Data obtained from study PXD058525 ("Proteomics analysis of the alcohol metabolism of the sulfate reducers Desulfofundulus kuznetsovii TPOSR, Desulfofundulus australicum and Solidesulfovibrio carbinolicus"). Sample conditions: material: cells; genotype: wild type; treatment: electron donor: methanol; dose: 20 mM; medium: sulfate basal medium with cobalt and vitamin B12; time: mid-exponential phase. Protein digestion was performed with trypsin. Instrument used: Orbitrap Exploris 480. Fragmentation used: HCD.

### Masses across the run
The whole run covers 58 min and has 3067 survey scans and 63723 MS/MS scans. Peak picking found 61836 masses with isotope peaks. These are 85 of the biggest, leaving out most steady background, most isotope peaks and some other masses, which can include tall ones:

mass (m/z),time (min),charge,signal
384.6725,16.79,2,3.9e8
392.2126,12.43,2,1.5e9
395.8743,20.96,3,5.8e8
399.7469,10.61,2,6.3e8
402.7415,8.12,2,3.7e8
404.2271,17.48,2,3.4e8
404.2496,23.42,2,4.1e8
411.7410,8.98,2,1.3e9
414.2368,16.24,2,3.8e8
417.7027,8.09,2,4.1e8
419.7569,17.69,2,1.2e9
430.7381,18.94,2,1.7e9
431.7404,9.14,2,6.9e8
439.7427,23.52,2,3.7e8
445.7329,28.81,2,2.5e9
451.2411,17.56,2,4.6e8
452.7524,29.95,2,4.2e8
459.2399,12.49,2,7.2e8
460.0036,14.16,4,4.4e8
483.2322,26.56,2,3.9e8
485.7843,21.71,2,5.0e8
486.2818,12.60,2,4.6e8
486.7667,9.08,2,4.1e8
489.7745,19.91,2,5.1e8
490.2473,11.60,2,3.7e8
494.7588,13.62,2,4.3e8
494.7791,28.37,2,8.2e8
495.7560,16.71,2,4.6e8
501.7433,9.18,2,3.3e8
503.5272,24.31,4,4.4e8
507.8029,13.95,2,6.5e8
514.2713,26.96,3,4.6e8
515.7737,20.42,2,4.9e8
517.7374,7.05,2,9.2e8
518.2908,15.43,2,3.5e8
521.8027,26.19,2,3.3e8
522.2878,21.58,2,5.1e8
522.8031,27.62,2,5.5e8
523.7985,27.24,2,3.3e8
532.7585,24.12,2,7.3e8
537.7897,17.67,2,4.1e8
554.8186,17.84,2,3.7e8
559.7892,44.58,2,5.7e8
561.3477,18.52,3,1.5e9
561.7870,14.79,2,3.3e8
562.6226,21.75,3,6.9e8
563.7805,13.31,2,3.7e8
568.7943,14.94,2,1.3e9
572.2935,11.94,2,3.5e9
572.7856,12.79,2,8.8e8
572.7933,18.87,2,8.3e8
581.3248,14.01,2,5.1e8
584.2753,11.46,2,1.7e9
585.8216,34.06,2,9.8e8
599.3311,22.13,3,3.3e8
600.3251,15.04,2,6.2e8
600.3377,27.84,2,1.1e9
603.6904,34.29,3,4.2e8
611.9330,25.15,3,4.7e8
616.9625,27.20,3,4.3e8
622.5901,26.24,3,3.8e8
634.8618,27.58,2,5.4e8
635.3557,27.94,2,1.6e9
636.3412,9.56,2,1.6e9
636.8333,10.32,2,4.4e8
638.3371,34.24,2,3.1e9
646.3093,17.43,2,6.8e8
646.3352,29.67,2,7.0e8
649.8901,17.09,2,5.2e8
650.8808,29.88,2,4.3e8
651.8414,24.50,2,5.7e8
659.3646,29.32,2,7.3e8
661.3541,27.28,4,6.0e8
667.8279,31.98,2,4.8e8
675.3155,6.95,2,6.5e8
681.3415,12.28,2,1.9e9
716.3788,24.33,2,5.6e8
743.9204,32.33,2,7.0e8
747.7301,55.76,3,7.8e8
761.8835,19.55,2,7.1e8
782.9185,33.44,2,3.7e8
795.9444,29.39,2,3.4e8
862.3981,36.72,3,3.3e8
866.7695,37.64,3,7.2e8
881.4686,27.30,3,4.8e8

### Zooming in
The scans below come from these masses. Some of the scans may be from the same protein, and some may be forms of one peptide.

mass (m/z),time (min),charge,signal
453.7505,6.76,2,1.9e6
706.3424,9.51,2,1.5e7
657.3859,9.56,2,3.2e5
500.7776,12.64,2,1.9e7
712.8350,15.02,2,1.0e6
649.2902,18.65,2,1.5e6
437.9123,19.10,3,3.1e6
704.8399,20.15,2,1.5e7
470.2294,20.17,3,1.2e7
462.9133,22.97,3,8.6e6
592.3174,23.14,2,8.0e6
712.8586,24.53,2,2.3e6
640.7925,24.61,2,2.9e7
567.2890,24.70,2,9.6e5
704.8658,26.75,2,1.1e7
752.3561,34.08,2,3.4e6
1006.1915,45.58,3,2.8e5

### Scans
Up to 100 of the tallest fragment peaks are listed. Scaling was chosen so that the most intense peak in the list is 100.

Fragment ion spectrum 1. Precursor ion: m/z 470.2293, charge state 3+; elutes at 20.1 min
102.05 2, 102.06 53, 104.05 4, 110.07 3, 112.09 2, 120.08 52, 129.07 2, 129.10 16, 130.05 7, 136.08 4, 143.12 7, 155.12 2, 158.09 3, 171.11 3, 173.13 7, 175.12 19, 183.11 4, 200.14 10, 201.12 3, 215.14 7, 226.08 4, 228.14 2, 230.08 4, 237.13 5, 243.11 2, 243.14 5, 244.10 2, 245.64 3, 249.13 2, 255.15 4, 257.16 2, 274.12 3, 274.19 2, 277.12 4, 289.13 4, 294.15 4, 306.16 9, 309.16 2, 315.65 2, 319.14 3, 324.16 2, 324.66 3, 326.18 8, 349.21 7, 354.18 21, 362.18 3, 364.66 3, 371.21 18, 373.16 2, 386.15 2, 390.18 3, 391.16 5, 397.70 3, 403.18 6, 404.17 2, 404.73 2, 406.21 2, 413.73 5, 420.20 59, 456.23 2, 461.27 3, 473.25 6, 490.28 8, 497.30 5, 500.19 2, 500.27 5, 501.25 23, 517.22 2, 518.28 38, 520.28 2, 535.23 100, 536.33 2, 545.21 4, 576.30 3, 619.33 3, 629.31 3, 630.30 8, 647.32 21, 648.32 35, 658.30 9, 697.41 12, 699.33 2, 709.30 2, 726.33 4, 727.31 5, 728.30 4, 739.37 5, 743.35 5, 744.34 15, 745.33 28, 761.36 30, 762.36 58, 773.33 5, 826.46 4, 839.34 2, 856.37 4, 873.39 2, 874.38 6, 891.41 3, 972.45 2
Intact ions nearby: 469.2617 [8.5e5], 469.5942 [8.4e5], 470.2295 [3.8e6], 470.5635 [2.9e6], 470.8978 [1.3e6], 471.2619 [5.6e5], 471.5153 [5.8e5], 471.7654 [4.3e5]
Match: KAGNFENLDNMR [secure, 99%]
Interpreted peaks:
| m/z | ion |
|---|---|
| 535.23 | y4 |
| 420.20 | y3 |
| 762.36 | y6 |
| 102.06 | imm E |
| 120.08 | imm F |
| 518.28 | b5 |
| 648.32 | y5 |
| 761.36 | b7 |
| 745.33 | y6-NH3 |
| 501.25 | b5-NH3 |
| 647.32 | b6 |
| 354.18 | b4-NH3 |
| 175.12 | y1 |
| 371.21 | b4 |
| 744.34 | b7-NH3 |
| 200.14 | b2 |
| 306.16 | y2 |
| 490.28 | a5 |
| 630.30 | b6-NH3 |
| 403.18 | y3-NH3 |
| 874.38 | y7-NH3 |
| 391.16 | internal NFE |
| 500.27 | b5-H2O |
| 743.35 | b7-H2O |
| 183.11 | b2-NH3 |
| 104.05 | imm M |
| 277.12 | internal FE |
| 226.08 | internal EN-H2O |
| 230.08 | internal DN |
| 289.13 | y2-NH3 |
| 619.33 | a6 |
| 158.09 | y1-NH3 |
| 390.18 | internal AGNF |
| 324.66 | y5^2+ |
| 319.14 | internal GNF |
| 629.31 | b6-H2O |
| 891.41 | y7 |
| 324.16 | b6^2+ |
| 243.11 | internal AGN |
| 517.22 | y4-H2O |
| 257.16 | b3 |
| 244.10 | internal EN |
| 249.13 | internal FE-CO |
| 315.65 | b6-NH3^2+ |
| 972.45 | b9-NH3 |
| 873.39 | y7-H2O |
| 129.07 | internal AG |
| 228.14 | internal NL |
| 112.09 | imm R-NH3 |

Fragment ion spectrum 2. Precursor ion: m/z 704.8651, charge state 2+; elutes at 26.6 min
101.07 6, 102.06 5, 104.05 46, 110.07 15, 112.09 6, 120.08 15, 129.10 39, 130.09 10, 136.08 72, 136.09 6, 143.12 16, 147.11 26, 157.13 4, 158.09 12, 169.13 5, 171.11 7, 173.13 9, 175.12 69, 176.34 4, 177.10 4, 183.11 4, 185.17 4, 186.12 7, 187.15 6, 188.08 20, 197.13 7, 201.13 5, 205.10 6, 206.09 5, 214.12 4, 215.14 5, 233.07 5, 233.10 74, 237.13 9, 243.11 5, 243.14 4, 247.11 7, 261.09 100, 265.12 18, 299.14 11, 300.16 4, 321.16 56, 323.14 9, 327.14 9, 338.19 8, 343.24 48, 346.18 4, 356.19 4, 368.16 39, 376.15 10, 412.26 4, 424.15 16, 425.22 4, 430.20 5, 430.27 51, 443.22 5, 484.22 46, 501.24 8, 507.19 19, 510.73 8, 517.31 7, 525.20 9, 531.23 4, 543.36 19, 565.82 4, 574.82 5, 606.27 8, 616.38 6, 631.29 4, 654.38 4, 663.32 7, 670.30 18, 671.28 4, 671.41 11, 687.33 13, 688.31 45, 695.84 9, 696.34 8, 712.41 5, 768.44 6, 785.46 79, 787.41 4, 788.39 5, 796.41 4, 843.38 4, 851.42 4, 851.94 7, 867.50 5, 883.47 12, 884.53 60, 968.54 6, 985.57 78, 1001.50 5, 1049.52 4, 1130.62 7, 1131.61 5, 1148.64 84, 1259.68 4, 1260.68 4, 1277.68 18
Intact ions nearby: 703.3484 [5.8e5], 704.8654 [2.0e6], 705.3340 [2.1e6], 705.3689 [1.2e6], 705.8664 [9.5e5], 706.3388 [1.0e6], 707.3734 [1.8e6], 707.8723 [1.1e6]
Match: MEYTVNQLSPVK [secure, 99%]
Interpreted peaks:
| m/z | ion |
|---|---|
| 261.09 | b2 |
| 1148.64 | y10 |
| 785.46 | y7 |
| 985.57 | y9 |
| 233.10 | a2 |
| 136.08 | imm Y |
| 884.53 | y8 |
| 430.27 | y4 |
| 343.24 | y3 |
| 104.05 | imm M |
| 129.10 | y1-H2O |
| 147.11 | y1 |
| 507.19 | b4-H2O |
| 543.36 | y5 |
| 265.12 | internal YT |
| 1277.68 | y11 |
| 424.15 | b3 |
| 671.41 | y6 |
| 130.09 | y1-NH3 |
| 237.13 | internal YT-CO |
| 173.13 | internal TV-CO |
| 525.20 | b4 |
| 1130.62 | y10-H2O |
| 247.11 | internal YT-H2O |
| 197.13 | internal PV |
| 186.12 | internal VN-CO |
| 968.54 | y9-NH3 |
| 768.44 | y7-NH3 |
| 101.07 | imm Q |
| 102.06 | imm E |
| 574.82 | y10^2+ |
| 243.11 | internal NQ |
| 1131.61 | y10-NH3 |
| 201.13 | internal TV |
| 169.13 | internal PV-CO |
| 867.50 | y8-NH3 |
| 356.19 | internal NQL |
| 654.38 | y6-NH3 |
| 214.12 | internal VN |
| 1260.68 | y11-H2O M+1 |
| 1259.68 | y11-H2O |
| 183.11 | internal TV-H2O |
| 565.82 | y10-H2O^2+ |
| 412.26 | y4-H2O |

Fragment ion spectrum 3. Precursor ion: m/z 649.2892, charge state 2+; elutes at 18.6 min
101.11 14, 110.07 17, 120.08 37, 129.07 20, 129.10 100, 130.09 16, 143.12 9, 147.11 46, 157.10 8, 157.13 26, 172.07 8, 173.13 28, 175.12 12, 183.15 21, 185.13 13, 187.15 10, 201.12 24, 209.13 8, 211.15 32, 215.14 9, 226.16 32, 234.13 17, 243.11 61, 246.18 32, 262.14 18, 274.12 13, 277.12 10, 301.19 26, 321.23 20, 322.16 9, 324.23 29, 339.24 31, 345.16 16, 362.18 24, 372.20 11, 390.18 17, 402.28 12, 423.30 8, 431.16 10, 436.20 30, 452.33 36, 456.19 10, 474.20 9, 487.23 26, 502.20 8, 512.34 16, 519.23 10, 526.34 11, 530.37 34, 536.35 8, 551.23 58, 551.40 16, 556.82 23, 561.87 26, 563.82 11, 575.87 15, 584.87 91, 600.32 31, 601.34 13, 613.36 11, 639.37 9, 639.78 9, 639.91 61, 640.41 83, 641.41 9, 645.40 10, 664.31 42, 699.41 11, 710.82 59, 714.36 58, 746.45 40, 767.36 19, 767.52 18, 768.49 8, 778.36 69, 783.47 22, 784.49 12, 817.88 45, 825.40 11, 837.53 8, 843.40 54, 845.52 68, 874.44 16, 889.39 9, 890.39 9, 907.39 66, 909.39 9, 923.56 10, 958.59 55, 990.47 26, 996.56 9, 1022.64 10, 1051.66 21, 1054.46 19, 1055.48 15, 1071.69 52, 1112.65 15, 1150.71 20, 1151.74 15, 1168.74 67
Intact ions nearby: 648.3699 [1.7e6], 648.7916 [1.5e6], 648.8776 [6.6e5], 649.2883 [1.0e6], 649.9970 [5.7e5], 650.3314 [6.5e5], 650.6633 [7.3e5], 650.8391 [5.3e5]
Match: AGNFENLDNM[Oxidation]R selected as M+1 [secure, 99%]
Interpreted peaks:
| m/z | ion |
|---|---|
| 778.36 | y6 |
| 907.39 | y7 |
| 243.11 | b3 |
| 714.36 | y6-CH4SO |
| 551.23 | y4 |
| 843.40 | y7-CH4SO |
| 664.31 | y5 |
| 120.08 | imm F |
| 436.20 | y3 |
| 487.23 | y4-CH4SO |
| 990.47 | y8-CH4SO |
| 362.18 | a4 |
| 129.07 | b2 |
| 1054.46 | y8 |
| 390.18 | b4 |
| 175.12 | y1 |
| 372.20 | y3-CH4SO |
| 519.23 | b5 |
| 890.39 | y7-H2O M+1 |
| 889.39 | y7-H2O |
| 322.16 | y2 |
| 639.78 | precursor-H2O^2+ |
| 502.20 | b5-NH3 |

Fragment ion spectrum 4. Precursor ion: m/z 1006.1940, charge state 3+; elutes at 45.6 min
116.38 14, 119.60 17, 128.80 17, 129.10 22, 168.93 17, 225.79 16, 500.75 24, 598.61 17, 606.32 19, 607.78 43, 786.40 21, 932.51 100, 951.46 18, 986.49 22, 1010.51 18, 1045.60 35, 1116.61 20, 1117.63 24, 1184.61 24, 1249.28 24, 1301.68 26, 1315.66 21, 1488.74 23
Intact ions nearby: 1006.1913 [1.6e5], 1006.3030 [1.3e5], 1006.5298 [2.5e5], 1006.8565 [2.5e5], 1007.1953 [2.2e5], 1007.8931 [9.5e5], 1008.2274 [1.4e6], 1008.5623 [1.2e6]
Match: AIPGVRAENFEMTLGEGQALPAFEELVK [uncertain, 60%]
Interpreted peaks:
| m/z | ion |
|---|---|
| 932.51 | y8 |
| 1045.60 | y9 |
| 1184.61 | b11 |
| 129.10 | y1-H2O |
| 986.49 | b19^2+ |
| 1315.66 | b12 |
| 1116.61 | y10 |

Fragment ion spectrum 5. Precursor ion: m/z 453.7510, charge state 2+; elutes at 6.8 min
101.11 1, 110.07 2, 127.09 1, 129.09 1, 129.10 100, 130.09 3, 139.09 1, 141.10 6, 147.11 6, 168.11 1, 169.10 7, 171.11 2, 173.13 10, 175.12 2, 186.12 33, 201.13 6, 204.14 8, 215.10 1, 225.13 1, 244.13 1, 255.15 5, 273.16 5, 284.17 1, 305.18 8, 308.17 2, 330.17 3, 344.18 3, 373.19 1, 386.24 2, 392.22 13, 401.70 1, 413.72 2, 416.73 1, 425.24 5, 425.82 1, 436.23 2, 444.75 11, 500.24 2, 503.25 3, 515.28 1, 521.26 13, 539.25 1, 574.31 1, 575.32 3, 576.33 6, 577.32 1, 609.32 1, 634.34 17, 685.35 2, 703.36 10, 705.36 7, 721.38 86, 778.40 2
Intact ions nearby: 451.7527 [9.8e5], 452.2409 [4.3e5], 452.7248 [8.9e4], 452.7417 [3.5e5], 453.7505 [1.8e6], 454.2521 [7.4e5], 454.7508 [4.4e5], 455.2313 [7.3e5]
Match: GKSLESTGK [secure, 99%]
Interpreted peaks:
| m/z | ion |
|---|---|
| 129.10 | y1-H2O |
| 721.38 | y7 |
| 186.12 | b2 |
| 634.34 | y6 |
| 392.22 | y4 |
| 521.26 | y5 |
| 444.75 | precursor-H2O^2+ |
| 173.13 | internal SL-CO |
| 703.36 | b7 |
| 305.18 | y3 |
| 204.14 | y2 |
| 169.10 | b2-NH3 |
| 147.11 | y1 |
| 201.13 | internal SL |
| 425.24 | y8^2+ |
| 273.16 | b3 |
| 255.15 | b3-H2O |
| 130.09 | y1-NH3 |
| 503.25 | y5-H2O |
| 330.17 | internal SLE |
| 386.24 | b4 |
| 685.35 | b7-H2O |
| 515.28 | b5 |
| 168.11 | b2-H2O |
| 416.73 | y8-NH3^2+ |
| 101.11 | imm K |

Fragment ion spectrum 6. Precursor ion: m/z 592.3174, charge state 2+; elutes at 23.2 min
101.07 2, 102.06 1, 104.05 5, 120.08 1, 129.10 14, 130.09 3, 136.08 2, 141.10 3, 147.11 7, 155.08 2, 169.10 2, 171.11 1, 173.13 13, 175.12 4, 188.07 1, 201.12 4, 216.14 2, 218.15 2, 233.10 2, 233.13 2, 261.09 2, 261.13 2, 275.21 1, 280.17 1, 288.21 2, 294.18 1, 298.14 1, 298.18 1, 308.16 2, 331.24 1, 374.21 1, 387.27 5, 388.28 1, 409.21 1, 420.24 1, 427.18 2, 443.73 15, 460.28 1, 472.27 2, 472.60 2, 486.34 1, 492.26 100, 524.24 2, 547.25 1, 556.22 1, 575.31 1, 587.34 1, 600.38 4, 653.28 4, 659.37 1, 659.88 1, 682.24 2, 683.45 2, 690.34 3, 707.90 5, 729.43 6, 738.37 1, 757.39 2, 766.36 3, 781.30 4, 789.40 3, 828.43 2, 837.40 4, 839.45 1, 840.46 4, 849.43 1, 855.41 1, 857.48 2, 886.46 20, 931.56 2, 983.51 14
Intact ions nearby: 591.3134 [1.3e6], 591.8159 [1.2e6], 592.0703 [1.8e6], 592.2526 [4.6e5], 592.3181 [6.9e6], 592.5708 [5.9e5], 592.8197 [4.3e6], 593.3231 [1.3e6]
Match: SLPPVDDELAK [secure, 99%]
Interpreted peaks:
| m/z | ion |
|---|---|
| 492.26 | y9^2+ |
| 886.46 | y8 |
| 443.73 | y8^2+ |
| 129.10 | y1-H2O |
| 983.51 | y9 |
| 173.13 | a2 |
| 147.11 | y1 |
| 201.12 | b2 |
| 653.28 | internal PPVDDE |
| 789.40 | y7 |
| 130.09 | y1-NH3 |
| 690.34 | y6 |
| 218.15 | y2 |
| 524.24 | internal PPVDD |
| 427.18 | internal PVDD |
| 102.06 | imm E |
| 575.31 | y5 |
| 331.24 | y3 |
| 460.28 | y4 |
| 294.18 | internal PPV |
| 298.18 | b3 |
| 280.17 | b3-H2O |

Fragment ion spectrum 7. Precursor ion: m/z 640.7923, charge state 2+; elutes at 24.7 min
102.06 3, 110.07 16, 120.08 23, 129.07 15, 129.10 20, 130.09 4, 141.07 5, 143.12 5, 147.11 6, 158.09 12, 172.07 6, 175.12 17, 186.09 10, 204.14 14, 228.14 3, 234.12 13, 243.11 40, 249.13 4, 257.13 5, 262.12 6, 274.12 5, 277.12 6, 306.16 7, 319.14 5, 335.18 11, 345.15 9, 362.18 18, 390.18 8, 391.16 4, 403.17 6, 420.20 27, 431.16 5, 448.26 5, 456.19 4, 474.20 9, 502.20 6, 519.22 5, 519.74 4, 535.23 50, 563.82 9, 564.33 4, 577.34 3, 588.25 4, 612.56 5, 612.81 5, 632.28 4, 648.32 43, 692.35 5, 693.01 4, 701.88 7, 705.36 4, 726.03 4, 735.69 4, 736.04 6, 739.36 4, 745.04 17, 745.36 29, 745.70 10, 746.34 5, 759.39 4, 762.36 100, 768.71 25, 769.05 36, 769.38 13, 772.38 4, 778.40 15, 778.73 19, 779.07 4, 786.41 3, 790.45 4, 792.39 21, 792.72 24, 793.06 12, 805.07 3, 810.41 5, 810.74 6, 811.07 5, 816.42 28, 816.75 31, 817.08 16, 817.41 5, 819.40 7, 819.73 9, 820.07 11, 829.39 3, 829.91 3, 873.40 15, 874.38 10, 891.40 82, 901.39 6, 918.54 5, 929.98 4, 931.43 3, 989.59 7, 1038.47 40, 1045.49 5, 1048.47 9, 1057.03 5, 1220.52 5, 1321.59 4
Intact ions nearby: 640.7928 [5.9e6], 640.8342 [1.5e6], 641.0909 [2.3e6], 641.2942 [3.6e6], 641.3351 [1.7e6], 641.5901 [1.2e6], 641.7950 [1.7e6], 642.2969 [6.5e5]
Against scan 1, the neutral mass is about 128.10 Da lighter. The peaks in common include that scan's y1, y2, y3, y4, y5, y6 and y7. Shifted by that mass: that scan's b3 to 129.07 (b2 here), b4 to 243.11 (b3 here), b5 to 390.18 (b4 here), b6 to 519.22 (b5 here).
Match: AGNFENLDNMR [secure, 99%]
Interpreted peaks:
| m/z | ion |
|---|---|
| 762.36 | y6 |
| 891.40 | y7 |
| 535.23 | y4 |
| 648.32 | y5 |
| 243.11 | b3 |
| 1038.47 | y8 |
| 420.20 | y3 |
| 120.08 | imm F |
| 362.18 | a4 |
| 175.12 | y1 |
| 873.40 | y7-H2O |
| 129.07 | b2 |
| 234.12 | internal NF-CO |
| 158.09 | y1-NH3 |
| 874.38 | y7-NH3 |
| 474.20 | internal LDNM |
| 390.18 | b4 |
| 306.16 | y2 |
| 262.12 | internal NF |
| 172.07 | internal GN |
| 277.12 | internal FE |
| 319.14 | internal GNF |
| 519.22 | b5 |
| 391.16 | internal NFE |
| 249.13 | internal FE-CO |
| 632.28 | precursor-NH3^2+ |
| 519.74 | y8^2+ |
| 102.06 | imm E |
| 228.14 | internal NL |

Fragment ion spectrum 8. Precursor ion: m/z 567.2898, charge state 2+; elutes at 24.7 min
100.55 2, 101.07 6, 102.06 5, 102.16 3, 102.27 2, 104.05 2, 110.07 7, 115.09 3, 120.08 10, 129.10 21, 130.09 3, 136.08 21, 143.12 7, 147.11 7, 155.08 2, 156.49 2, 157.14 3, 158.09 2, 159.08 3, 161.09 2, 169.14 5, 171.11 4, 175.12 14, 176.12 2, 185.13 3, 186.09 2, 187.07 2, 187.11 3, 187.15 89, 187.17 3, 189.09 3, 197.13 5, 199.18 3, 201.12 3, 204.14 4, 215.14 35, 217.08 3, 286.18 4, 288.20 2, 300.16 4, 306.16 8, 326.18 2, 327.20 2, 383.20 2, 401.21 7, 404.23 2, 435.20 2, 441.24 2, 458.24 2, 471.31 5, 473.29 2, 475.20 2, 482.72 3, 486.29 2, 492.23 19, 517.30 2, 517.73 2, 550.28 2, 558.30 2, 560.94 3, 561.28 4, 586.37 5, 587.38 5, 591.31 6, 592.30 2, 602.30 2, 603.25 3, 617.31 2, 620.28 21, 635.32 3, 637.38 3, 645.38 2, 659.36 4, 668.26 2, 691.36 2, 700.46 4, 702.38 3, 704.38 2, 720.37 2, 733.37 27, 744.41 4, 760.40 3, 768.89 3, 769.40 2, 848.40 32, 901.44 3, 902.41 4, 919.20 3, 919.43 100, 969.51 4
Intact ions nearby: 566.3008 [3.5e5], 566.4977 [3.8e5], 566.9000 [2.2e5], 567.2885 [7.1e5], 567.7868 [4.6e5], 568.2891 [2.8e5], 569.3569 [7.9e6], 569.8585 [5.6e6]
Match: TLADLQGEMR [secure, 99%]
Interpreted peaks:
| m/z | ion |
|---|---|
| 919.43 | y8 |
| 187.15 | a2 |
| 215.14 | b2 |
| 848.40 | y7 |
| 733.37 | y6 |
| 620.28 | y5 |
| 492.23 | y4 |
| 175.12 | y1 |
| 306.16 | y2 |
| 401.21 | b4 |
| 101.07 | imm Q |
| 102.06 | imm E |
| 197.13 | b2-H2O |
| 286.18 | b3 |
| 902.41 | y8-NH3 |
| 159.08 | internal AD-CO |
| 603.25 | y5-NH3 |
| 157.14 | internal LA-CO |
| 185.13 | internal LA |
| 104.05 | imm M |
| 186.09 | internal QG |
| 187.07 | internal AD |
| 383.20 | b4-H2O |
| 158.09 | y1-NH3 |
| 435.20 | y3 |
| 475.20 | y4-NH3 |

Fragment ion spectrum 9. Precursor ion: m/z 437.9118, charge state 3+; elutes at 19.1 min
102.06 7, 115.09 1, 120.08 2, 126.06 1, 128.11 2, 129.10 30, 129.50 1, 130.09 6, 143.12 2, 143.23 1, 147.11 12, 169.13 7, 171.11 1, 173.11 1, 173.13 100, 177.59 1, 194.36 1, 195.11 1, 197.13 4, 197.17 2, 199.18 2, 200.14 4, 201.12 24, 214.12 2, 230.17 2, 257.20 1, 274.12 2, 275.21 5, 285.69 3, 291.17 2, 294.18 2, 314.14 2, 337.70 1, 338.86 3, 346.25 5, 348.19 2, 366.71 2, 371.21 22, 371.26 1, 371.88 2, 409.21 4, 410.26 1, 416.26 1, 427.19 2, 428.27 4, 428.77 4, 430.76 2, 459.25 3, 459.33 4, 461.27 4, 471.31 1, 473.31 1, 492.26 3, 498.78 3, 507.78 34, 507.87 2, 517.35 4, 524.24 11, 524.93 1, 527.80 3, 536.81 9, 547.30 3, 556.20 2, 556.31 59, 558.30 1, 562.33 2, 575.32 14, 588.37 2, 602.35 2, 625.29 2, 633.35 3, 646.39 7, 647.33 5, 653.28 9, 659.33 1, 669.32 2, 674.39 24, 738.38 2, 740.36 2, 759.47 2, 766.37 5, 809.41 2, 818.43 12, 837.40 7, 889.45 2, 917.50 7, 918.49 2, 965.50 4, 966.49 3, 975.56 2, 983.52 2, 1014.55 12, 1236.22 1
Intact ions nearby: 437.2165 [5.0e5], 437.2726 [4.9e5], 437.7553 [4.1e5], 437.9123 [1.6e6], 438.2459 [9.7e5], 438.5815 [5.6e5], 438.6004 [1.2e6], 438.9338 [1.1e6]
Compared with scan 6, the neutral mass is about 128.09 Da heavier. Shared peaks include scan 6's b2 and y1. Shifted by that mass: scan 6's y2 to 346.25 (y3 here), y3 to 459.33 (y4 here), y4 to 588.37 (y5 here), y6 to 818.43 (y7 here), y7 to 917.50 (y8 here).
Match: SLPPVDDELAKK [secure, 99%]
Interpreted peaks:
| m/z | ion |
|---|---|
| 173.13 | a2 |
| 556.31 | y10^2+ |
| 507.78 | y9^2+ |
| 129.10 | y1-H2O |
| 201.12 | b2 |
| 371.21 | y10^3+ |
| 1014.55 | y9 |
| 818.43 | y7 |
| 147.11 | y1 |
| 524.24 | internal PPVDD |
| 653.28 | internal PPVDDE |
| 917.50 | y8 |
| 169.13 | internal PV-CO |
| 102.06 | imm E |
| 130.09 | y1-NH3 |
| 346.25 | y3 |
| 275.21 | y2 |
| 197.13 | internal PV |
| 200.14 | internal AK |
| 459.33 | y4 |
| 409.21 | internal PPVD |
| 285.69 | y5-H2O^2+ |
| 547.30 | y10-H2O^2+ |
| 966.49 | b9 |
| 338.86 | y9^3+ |
| 459.25 | y8^2+ |
| 498.78 | y9-H2O^2+ |
| 588.37 | y5 |
| 294.18 | internal PPV |
| 427.19 | internal PVDD |
| 669.32 | internal PVDDEL |
| 230.17 | y4^2+ |
| 195.11 | internal PP |
Probable co-eluting peptide: KLPDTLETLRK/3 at m/z 438.60, with y4 517.35, y5 646.39, y6 759.47, y8 975.56

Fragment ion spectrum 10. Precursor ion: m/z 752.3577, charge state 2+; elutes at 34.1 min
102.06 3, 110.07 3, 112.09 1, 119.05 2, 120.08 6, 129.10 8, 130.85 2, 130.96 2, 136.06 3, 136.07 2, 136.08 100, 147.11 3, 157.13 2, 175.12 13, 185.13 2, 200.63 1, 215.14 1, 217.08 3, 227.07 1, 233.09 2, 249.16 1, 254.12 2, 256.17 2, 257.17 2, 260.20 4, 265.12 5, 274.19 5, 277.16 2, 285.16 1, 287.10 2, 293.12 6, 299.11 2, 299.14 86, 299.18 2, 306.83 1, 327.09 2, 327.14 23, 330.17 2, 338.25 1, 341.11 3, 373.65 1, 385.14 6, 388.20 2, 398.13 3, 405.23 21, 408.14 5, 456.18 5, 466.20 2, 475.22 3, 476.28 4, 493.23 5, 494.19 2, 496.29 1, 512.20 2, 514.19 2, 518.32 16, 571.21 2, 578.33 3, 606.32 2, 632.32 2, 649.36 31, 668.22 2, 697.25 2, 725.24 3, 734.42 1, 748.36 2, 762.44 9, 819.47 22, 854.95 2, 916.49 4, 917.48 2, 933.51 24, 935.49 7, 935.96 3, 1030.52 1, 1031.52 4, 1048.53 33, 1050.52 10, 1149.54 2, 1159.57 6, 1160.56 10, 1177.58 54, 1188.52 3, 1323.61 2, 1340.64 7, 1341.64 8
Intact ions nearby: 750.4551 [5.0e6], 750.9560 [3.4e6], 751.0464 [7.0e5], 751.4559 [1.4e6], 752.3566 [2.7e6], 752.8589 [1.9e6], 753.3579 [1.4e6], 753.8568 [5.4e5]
Match: YYEDNGLMIMVR [secure, 99%]
Interpreted peaks:
| m/z | ion |
|---|---|
| 136.08 | imm Y |
| 299.14 | a2 |
| 1177.58 | y10 |
| 1048.53 | y9 |
| 649.36 | y5 |
| 933.51 | y8 |
| 327.14 | b2 |
| 819.47 | y7 |
| 405.23 | y3 |
| 518.32 | y4 |
| 175.12 | y1 |
| 1160.56 | y10-NH3 |
| 762.44 | y6 |
| 1341.64 | y11 M+1 |
| 1340.64 | y11 |
| 293.12 | internal YE |
| 1159.57 | y10-H2O |
| 265.12 | internal YE-CO |
| 408.14 | internal YED |
| 274.19 | y2 |
| 456.18 | b3 |
| 1031.52 | y9-NH3 |
| 725.24 | b6-NH3 |
| 102.06 | imm E |
| 571.21 | b4 |
| 668.22 | b5-NH3 |
| 1323.61 | y11-NH3 |
| 388.20 | y3-NH3 |
| 287.10 | internal DNG |
| 257.17 | y2-NH3 |
| 1030.52 | y9-H2O |
| 285.16 | internal NGL |
| 112.09 | imm R-NH3 |

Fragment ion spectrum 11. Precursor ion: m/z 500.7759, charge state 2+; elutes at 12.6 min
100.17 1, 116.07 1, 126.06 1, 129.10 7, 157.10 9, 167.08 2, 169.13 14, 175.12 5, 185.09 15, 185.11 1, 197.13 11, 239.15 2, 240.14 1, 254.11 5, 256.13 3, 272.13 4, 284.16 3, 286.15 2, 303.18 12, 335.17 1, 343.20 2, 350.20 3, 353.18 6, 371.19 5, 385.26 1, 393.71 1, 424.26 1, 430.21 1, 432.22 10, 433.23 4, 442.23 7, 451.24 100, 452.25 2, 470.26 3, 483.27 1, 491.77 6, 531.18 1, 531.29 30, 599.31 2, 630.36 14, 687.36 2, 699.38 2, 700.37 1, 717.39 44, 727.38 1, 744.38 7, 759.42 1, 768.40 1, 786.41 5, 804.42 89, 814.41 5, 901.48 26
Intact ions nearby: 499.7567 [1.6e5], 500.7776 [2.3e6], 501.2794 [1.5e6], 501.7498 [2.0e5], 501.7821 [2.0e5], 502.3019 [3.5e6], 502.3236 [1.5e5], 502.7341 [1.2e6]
Match: VPSSVVEQR [secure, 99%]
Interpreted peaks:
| m/z | ion |
|---|---|
| 451.24 | y8^2+ |
| 804.42 | y7 |
| 717.39 | y6 |
| 531.29 | y4 |
| 901.48 | y8 |
| 185.09 | internal PS |
| 630.36 | y5 |
| 169.13 | a2 |
| 303.18 | y2 |
| 197.13 | b2 |
| 432.22 | y3 |
| 157.10 | internal PS-CO |
| 442.23 | y8-H2O^2+ |
| 353.18 | b4-H2O |
| 491.77 | precursor-H2O^2+ |
| 175.12 | y1 |
| 371.19 | b4 |
| 786.41 | y7-H2O |
| 254.11 | internal PSS-H2O |
| 272.13 | internal PSS |
| 350.20 | y6-H2O^2+ |
| 470.26 | b5 |
| 284.16 | b3 |
| 599.31 | internal PSSVVE |
| 699.38 | y6-H2O |
| 343.20 | a4 |
| 452.25 | b5-H2O |
| 167.08 | internal PS-H2O |
| 286.15 | y2-NH3 |
| 700.37 | y6-NH3 |
| 393.71 | y7-H2O^2+ |

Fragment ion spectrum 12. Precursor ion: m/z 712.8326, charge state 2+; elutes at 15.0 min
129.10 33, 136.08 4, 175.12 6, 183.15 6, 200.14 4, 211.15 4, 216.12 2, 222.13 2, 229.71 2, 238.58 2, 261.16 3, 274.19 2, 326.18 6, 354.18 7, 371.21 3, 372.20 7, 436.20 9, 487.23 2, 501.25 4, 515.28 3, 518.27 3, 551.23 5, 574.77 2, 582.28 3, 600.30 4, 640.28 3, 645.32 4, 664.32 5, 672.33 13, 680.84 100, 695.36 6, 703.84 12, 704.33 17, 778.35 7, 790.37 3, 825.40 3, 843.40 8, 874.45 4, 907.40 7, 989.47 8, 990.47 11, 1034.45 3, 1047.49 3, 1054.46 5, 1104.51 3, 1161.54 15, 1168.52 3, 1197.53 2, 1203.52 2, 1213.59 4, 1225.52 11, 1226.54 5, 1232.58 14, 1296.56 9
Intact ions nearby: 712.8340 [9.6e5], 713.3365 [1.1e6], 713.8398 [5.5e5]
Relative to scan 1, this peptide measures about 15.98 Da heavier. Recurring here: that scan's b2, b4, b5 and y1. Shifted by that mass: scan 1's y3 to 436.20, y4 to 551.23, y5 to 664.32, y6 to 778.35, y7 to 907.40.
Match: KAGNFENLDNM[Oxidation]R [probable, 90%]
Interpreted peaks:
| m/z | ion |
|---|---|
| 680.84 | precursor-CH4SO^2+ |
| 704.33 | precursor-NH3^2+ |
| 1161.54 | y10-CH4SO |
| 703.84 | precursor-H2O^2+ |
| 990.47 | y8-CH4SO |
| 1225.52 | y10 |
| 436.20 | y3 |
| 1296.56 | y11 |
| 843.40 | y7-CH4SO |
| 989.47 | b9 |
| 907.40 | y7 |
| 354.18 | b4-NH3 |
| 778.35 | y6 |
| 372.20 | y3-CH4SO |
| 175.12 | y1 |
| 1054.46 | y8 |
| 551.23 | y4 |
| 664.32 | y5 |
| 501.25 | b5-NH3 |
| 200.14 | b2 |
| 874.45 | b8 |
| 518.27 | b5 |
| 1104.51 | y9-CH4SO |
| 640.28 | y11-NH3^2+ |
| 1168.52 | y9 |
| 371.21 | b4 |
| 487.23 | y4-CH4SO |

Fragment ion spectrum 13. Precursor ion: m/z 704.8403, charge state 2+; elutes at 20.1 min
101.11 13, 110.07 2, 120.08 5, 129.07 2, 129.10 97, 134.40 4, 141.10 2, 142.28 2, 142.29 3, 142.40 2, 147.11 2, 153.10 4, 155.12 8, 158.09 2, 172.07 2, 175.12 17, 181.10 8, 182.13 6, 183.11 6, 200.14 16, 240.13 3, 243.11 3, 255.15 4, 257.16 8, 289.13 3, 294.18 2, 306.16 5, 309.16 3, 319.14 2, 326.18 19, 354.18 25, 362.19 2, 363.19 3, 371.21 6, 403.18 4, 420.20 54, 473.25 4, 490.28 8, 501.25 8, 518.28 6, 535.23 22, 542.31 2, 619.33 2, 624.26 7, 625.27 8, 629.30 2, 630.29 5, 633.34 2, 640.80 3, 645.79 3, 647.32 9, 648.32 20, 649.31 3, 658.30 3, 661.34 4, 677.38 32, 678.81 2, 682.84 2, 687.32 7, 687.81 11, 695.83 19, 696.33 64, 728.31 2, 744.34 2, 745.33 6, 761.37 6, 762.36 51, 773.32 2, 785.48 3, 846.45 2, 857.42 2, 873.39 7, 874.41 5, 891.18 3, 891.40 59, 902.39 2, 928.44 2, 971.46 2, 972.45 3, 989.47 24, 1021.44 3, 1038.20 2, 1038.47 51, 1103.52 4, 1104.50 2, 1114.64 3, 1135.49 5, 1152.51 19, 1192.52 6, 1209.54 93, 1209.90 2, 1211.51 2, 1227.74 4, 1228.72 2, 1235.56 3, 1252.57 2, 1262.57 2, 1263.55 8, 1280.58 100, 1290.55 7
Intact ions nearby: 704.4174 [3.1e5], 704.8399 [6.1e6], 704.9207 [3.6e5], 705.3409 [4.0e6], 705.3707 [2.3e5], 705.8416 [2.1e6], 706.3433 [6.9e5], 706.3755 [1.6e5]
The same neutral mass as scan 1, at another charge and at about the same time. Shared peaks include that scan's b6, y1, y2, y3, y4, y5, y6 and y7.
Match: KAGNFENLDNMR [secure, 99%]
Interpreted peaks:
| m/z | ion |
|---|---|
| 1280.58 | y11 |
| 1209.54 | y10 |
| 696.33 | precursor-NH3^2+ |
| 891.40 | y7 |
| 420.20 | y3 |
| 1038.47 | y8 |
| 762.36 | y6 |
| 354.18 | b4-NH3 |
| 989.47 | b9 |
| 535.23 | y4 |
| 648.32 | y5 |
| 1152.51 | y9 |
| 695.83 | precursor-H2O^2+ |
| 175.12 | y1 |
| 200.14 | b2 |
| 101.11 | a1 |
| 647.32 | b6 |
| 501.25 | b5-NH3 |
| 257.16 | b3 |
| 1263.55 | y11-NH3 |
| 873.39 | y7-H2O |
| 1192.52 | y10-NH3 |
| 371.21 | b4 |
| 182.13 | b2-H2O |
| 183.11 | b2-NH3 |
| 745.33 | y6-NH3 |
| 120.08 | imm F |
| 1135.49 | y9-NH3 |
| 306.16 | y2 |
| 630.29 | b6-NH3 |
| 403.18 | y3-NH3 |
| 1103.52 | b10 |
| 1021.44 | y8-NH3 |
| 243.11 | internal AGN |
| 240.13 | b3-NH3 |
| 972.45 | b9-NH3 |
| 289.13 | y2-NH3 |
| 744.34 | b7-NH3 |
| 971.46 | b9-H2O |
| 158.09 | y1-NH3 |
| 619.33 | a6 |
| 129.07 | internal AG |
| 172.07 | internal GN |
| 629.30 | b6-H2O |
| 857.42 | b8-NH3 |
| 319.14 | internal GNF |
| 1262.57 | y11-H2O |

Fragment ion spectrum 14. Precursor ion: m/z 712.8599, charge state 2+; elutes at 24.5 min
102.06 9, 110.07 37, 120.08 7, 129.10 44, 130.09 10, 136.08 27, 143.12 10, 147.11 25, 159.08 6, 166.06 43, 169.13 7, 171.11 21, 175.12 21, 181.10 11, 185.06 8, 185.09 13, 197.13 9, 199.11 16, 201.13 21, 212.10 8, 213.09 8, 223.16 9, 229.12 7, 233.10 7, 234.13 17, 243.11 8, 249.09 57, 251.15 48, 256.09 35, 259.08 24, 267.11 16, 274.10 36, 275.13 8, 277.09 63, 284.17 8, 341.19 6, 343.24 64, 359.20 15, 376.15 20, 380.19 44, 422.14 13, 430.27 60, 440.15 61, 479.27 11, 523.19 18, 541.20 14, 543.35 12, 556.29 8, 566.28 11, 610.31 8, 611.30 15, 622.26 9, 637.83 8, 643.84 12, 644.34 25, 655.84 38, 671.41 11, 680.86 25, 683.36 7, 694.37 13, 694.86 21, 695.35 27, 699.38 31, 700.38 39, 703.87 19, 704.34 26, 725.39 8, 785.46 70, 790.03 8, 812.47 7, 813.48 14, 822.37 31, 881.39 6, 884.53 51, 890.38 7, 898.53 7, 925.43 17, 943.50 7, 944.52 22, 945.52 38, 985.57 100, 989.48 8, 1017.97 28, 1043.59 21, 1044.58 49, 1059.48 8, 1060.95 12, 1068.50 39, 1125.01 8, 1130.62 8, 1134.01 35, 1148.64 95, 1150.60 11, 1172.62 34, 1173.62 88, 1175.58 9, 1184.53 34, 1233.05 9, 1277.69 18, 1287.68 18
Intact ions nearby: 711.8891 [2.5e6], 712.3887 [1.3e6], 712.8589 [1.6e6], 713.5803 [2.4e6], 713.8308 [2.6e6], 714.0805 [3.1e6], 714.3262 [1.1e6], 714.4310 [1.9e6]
Against scan 2, the neutral mass is about 15.99 Da heavier. Recurring here: scan 2's y4, y5, y6, y7, y8, y9, y10 and y11. Shifted by that mass: scan 2's b2 to 277.09, b3 to 440.15, b4 to 541.20.
Match: M[Oxidation]EYTVNQLSPVK [secure, 99%]
Interpreted peaks:
| m/z | ion |
|---|---|
| 985.57 | y9 |
| 1148.64 | y10 |
| 785.46 | y7 |
| 343.24 | y3 |
| 277.09 | b2 |
| 440.15 | b3 |
| 430.27 | y4 |
| 249.09 | a2 |
| 884.53 | y8 |
| 129.10 | y1-H2O |
| 136.08 | imm Y |
| 704.34 | precursor-NH3^2+ |
| 147.11 | y1 |
| 680.86 | precursor-CH4SO^2+ |
| 259.08 | b2-H2O |
| 376.15 | b3-CH4SO |
| 1277.69 | y11 |
| 523.19 | b4-H2O |
| 541.20 | b4 |
| 422.14 | b3-H2O |
| 543.35 | y5 |
| 671.41 | y6 |
| 130.09 | y1-NH3 |
| 622.26 | b5-H2O |
| 102.06 | imm E |
| 213.09 | b2-CH4SO |
| 1130.62 | y10-H2O |

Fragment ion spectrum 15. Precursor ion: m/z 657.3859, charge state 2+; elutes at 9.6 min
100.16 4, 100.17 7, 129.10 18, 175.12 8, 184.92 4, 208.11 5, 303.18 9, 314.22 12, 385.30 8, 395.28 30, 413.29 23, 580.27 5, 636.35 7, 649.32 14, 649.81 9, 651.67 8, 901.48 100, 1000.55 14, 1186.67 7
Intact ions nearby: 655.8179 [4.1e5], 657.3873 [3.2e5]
Compared with scan 11, this peptide measures about 313.22 Da heavier. The peaks in common include scan 11's y1, y2 and y8.
Match: KGKVPSSVVEQR [probable, 90%]
Interpreted peaks:
| m/z | ion |
|---|---|
| 901.48 | y8 |
| 395.28 | b4-H2O |
| 413.29 | b4 |
| 1000.55 | y9 |
| 314.22 | b3 |
| 303.18 | y2 |
| 385.30 | a4 |
| 175.12 | y1 |

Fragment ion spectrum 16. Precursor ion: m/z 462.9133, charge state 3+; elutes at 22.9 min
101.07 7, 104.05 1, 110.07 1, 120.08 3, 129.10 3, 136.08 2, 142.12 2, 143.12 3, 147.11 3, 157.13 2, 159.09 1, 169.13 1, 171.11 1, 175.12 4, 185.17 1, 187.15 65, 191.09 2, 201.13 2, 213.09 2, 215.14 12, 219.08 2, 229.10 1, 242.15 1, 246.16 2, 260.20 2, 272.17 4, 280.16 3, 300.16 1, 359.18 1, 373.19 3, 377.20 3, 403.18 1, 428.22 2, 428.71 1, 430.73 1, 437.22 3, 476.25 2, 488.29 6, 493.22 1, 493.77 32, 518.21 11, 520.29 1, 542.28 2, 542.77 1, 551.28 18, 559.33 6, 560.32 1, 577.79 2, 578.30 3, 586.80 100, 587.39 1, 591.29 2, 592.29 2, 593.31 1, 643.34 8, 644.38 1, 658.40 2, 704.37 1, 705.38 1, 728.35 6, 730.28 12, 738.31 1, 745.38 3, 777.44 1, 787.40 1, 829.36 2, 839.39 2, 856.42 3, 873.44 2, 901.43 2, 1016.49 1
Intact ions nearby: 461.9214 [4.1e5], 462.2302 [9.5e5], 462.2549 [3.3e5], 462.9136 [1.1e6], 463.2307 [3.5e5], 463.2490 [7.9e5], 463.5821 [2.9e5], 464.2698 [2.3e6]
Against scan 8, the neutral mass is about 253.15 Da heavier. The peaks in common include scan 8's b2 and y1. Moved by the same mass: scan 8's y4 to 745.38 (y6 here), y5 to 873.44 (y7 here).
Match: TLADLQGEMRPR [secure, 99%]
Interpreted peaks:
| m/z | ion |
|---|---|
| 586.80 | y10^2+ |
| 187.15 | a2 |
| 493.77 | y8^2+ |
| 551.28 | y9^2+ |
| 215.14 | b2 |
| 643.34 | y11^2+ |
| 101.07 | imm Q |
| 728.35 | y6-NH3 |
| 175.12 | y1 |
| 272.17 | y2 |
| 437.22 | y7^2+ |
| 745.38 | y6 |
| 280.16 | y4^2+ |
| 373.19 | y6^2+ |
| 856.42 | y7-NH3 |
| 873.44 | y7 |
| 428.22 | y7-H2O^2+ |
| 577.79 | y10-H2O^2+ |
| 300.16 | internal LAD |
| 428.71 | y7-NH3^2+ |
| 104.05 | imm M |
| 242.15 | internal LQ |
| 542.77 | y9-NH3^2+ |

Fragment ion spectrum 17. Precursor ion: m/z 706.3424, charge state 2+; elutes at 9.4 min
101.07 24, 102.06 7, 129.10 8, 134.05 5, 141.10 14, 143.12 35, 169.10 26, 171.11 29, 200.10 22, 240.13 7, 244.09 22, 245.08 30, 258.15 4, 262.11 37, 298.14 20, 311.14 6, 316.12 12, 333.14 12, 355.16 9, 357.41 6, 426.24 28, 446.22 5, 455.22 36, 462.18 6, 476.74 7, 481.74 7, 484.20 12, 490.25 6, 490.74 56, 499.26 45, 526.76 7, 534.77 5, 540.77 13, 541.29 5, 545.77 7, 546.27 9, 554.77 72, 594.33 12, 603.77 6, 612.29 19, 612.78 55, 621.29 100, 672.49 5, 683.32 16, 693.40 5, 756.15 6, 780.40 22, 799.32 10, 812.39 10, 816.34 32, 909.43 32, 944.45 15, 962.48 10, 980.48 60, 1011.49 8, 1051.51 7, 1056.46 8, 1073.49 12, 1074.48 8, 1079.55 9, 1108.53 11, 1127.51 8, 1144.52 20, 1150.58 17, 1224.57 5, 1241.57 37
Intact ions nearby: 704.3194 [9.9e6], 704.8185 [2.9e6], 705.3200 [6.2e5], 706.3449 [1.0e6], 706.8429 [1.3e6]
Match: VAPAEKPAGEEAQD [secure, 99%]
Interpreted peaks:
| m/z | ion |
|---|---|
| 621.29 | y12^2+ |
| 612.78 | y12-NH3^2+ |
| 262.11 | y2 |
| 1241.57 | y12 |
| 143.12 | a2 |
| 816.34 | y8 |
| 245.08 | y2-NH3 |
| 171.11 | b2 |
| 426.24 | internal PAEK |
| 169.10 | internal AP |
| 101.07 | imm Q |
| 244.09 | y2-H2O |
| 200.10 | internal AQ |
| 298.14 | internal PAE |
| 1144.52 | y11 |
| 612.29 | y12-H2O^2+ |
| 1150.58 | b12 |
| 944.45 | y9 |
| 141.10 | internal AP-CO |
| 316.12 | y3-NH3 |
| 484.20 | internal PAGEE |
| 333.14 | y3 |
| 1073.49 | y10 |
| 594.33 | internal PAEKPA |
| 799.32 | y8-NH3 |
| 1079.55 | b11 |
| 355.16 | internal PAGE |
| 1056.46 | y10-NH3 |
| 102.06 | imm E |
| 240.13 | internal APA |
| 462.18 | y4 |
| 134.05 | y1 |
| 693.40 | b7 |
| 258.15 | internal EK |

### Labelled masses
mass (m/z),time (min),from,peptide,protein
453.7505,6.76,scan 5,GKSLESTGK,tig
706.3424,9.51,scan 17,VAPAEKPAGEEAQD,tig
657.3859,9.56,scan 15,KGKVPSSVVEQR,tig
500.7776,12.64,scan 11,VPSSVVEQR,tig
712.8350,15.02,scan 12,KAGNFENLDNM[Oxidation]R,tig
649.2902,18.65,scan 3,AGNFENLDNM[Oxidation]R selected as M+1,tig
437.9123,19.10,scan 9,SLPPVDDELAKK,tig
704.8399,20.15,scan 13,KAGNFENLDNMR,tig
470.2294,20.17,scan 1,KAGNFENLDNMR,tig
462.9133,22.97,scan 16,TLADLQGEMRPR,tig
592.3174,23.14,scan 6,SLPPVDDELAK,tig
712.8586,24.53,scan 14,M[Oxidation]EYTVNQLSPVK,tig
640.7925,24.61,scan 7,AGNFENLDNMR,tig
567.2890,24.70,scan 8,TLADLQGEMR,tig
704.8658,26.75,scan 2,MEYTVNQLSPVK,tig
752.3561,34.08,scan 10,YYEDNGLMIMVR,tig
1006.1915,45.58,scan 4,AIPGVRAENFEMTLGEGQALPAFEELVK (uncertain),"tig, if the peptide is right"

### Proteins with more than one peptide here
- Scans 1, 2, 3, 5, 6, 7, 8, 9, 10, 11, 12, 13, 14, 15, 16 and 17: 12 peptides of Trigger factor (tig, A0A4P6HLQ3, Solidesulfovibrio carbinolicus). These scans cover residues 1-12, 46-57, 246-268, 327-347, 395-406 and 427-440 of its 440 residues. Scan 4 may belong here too.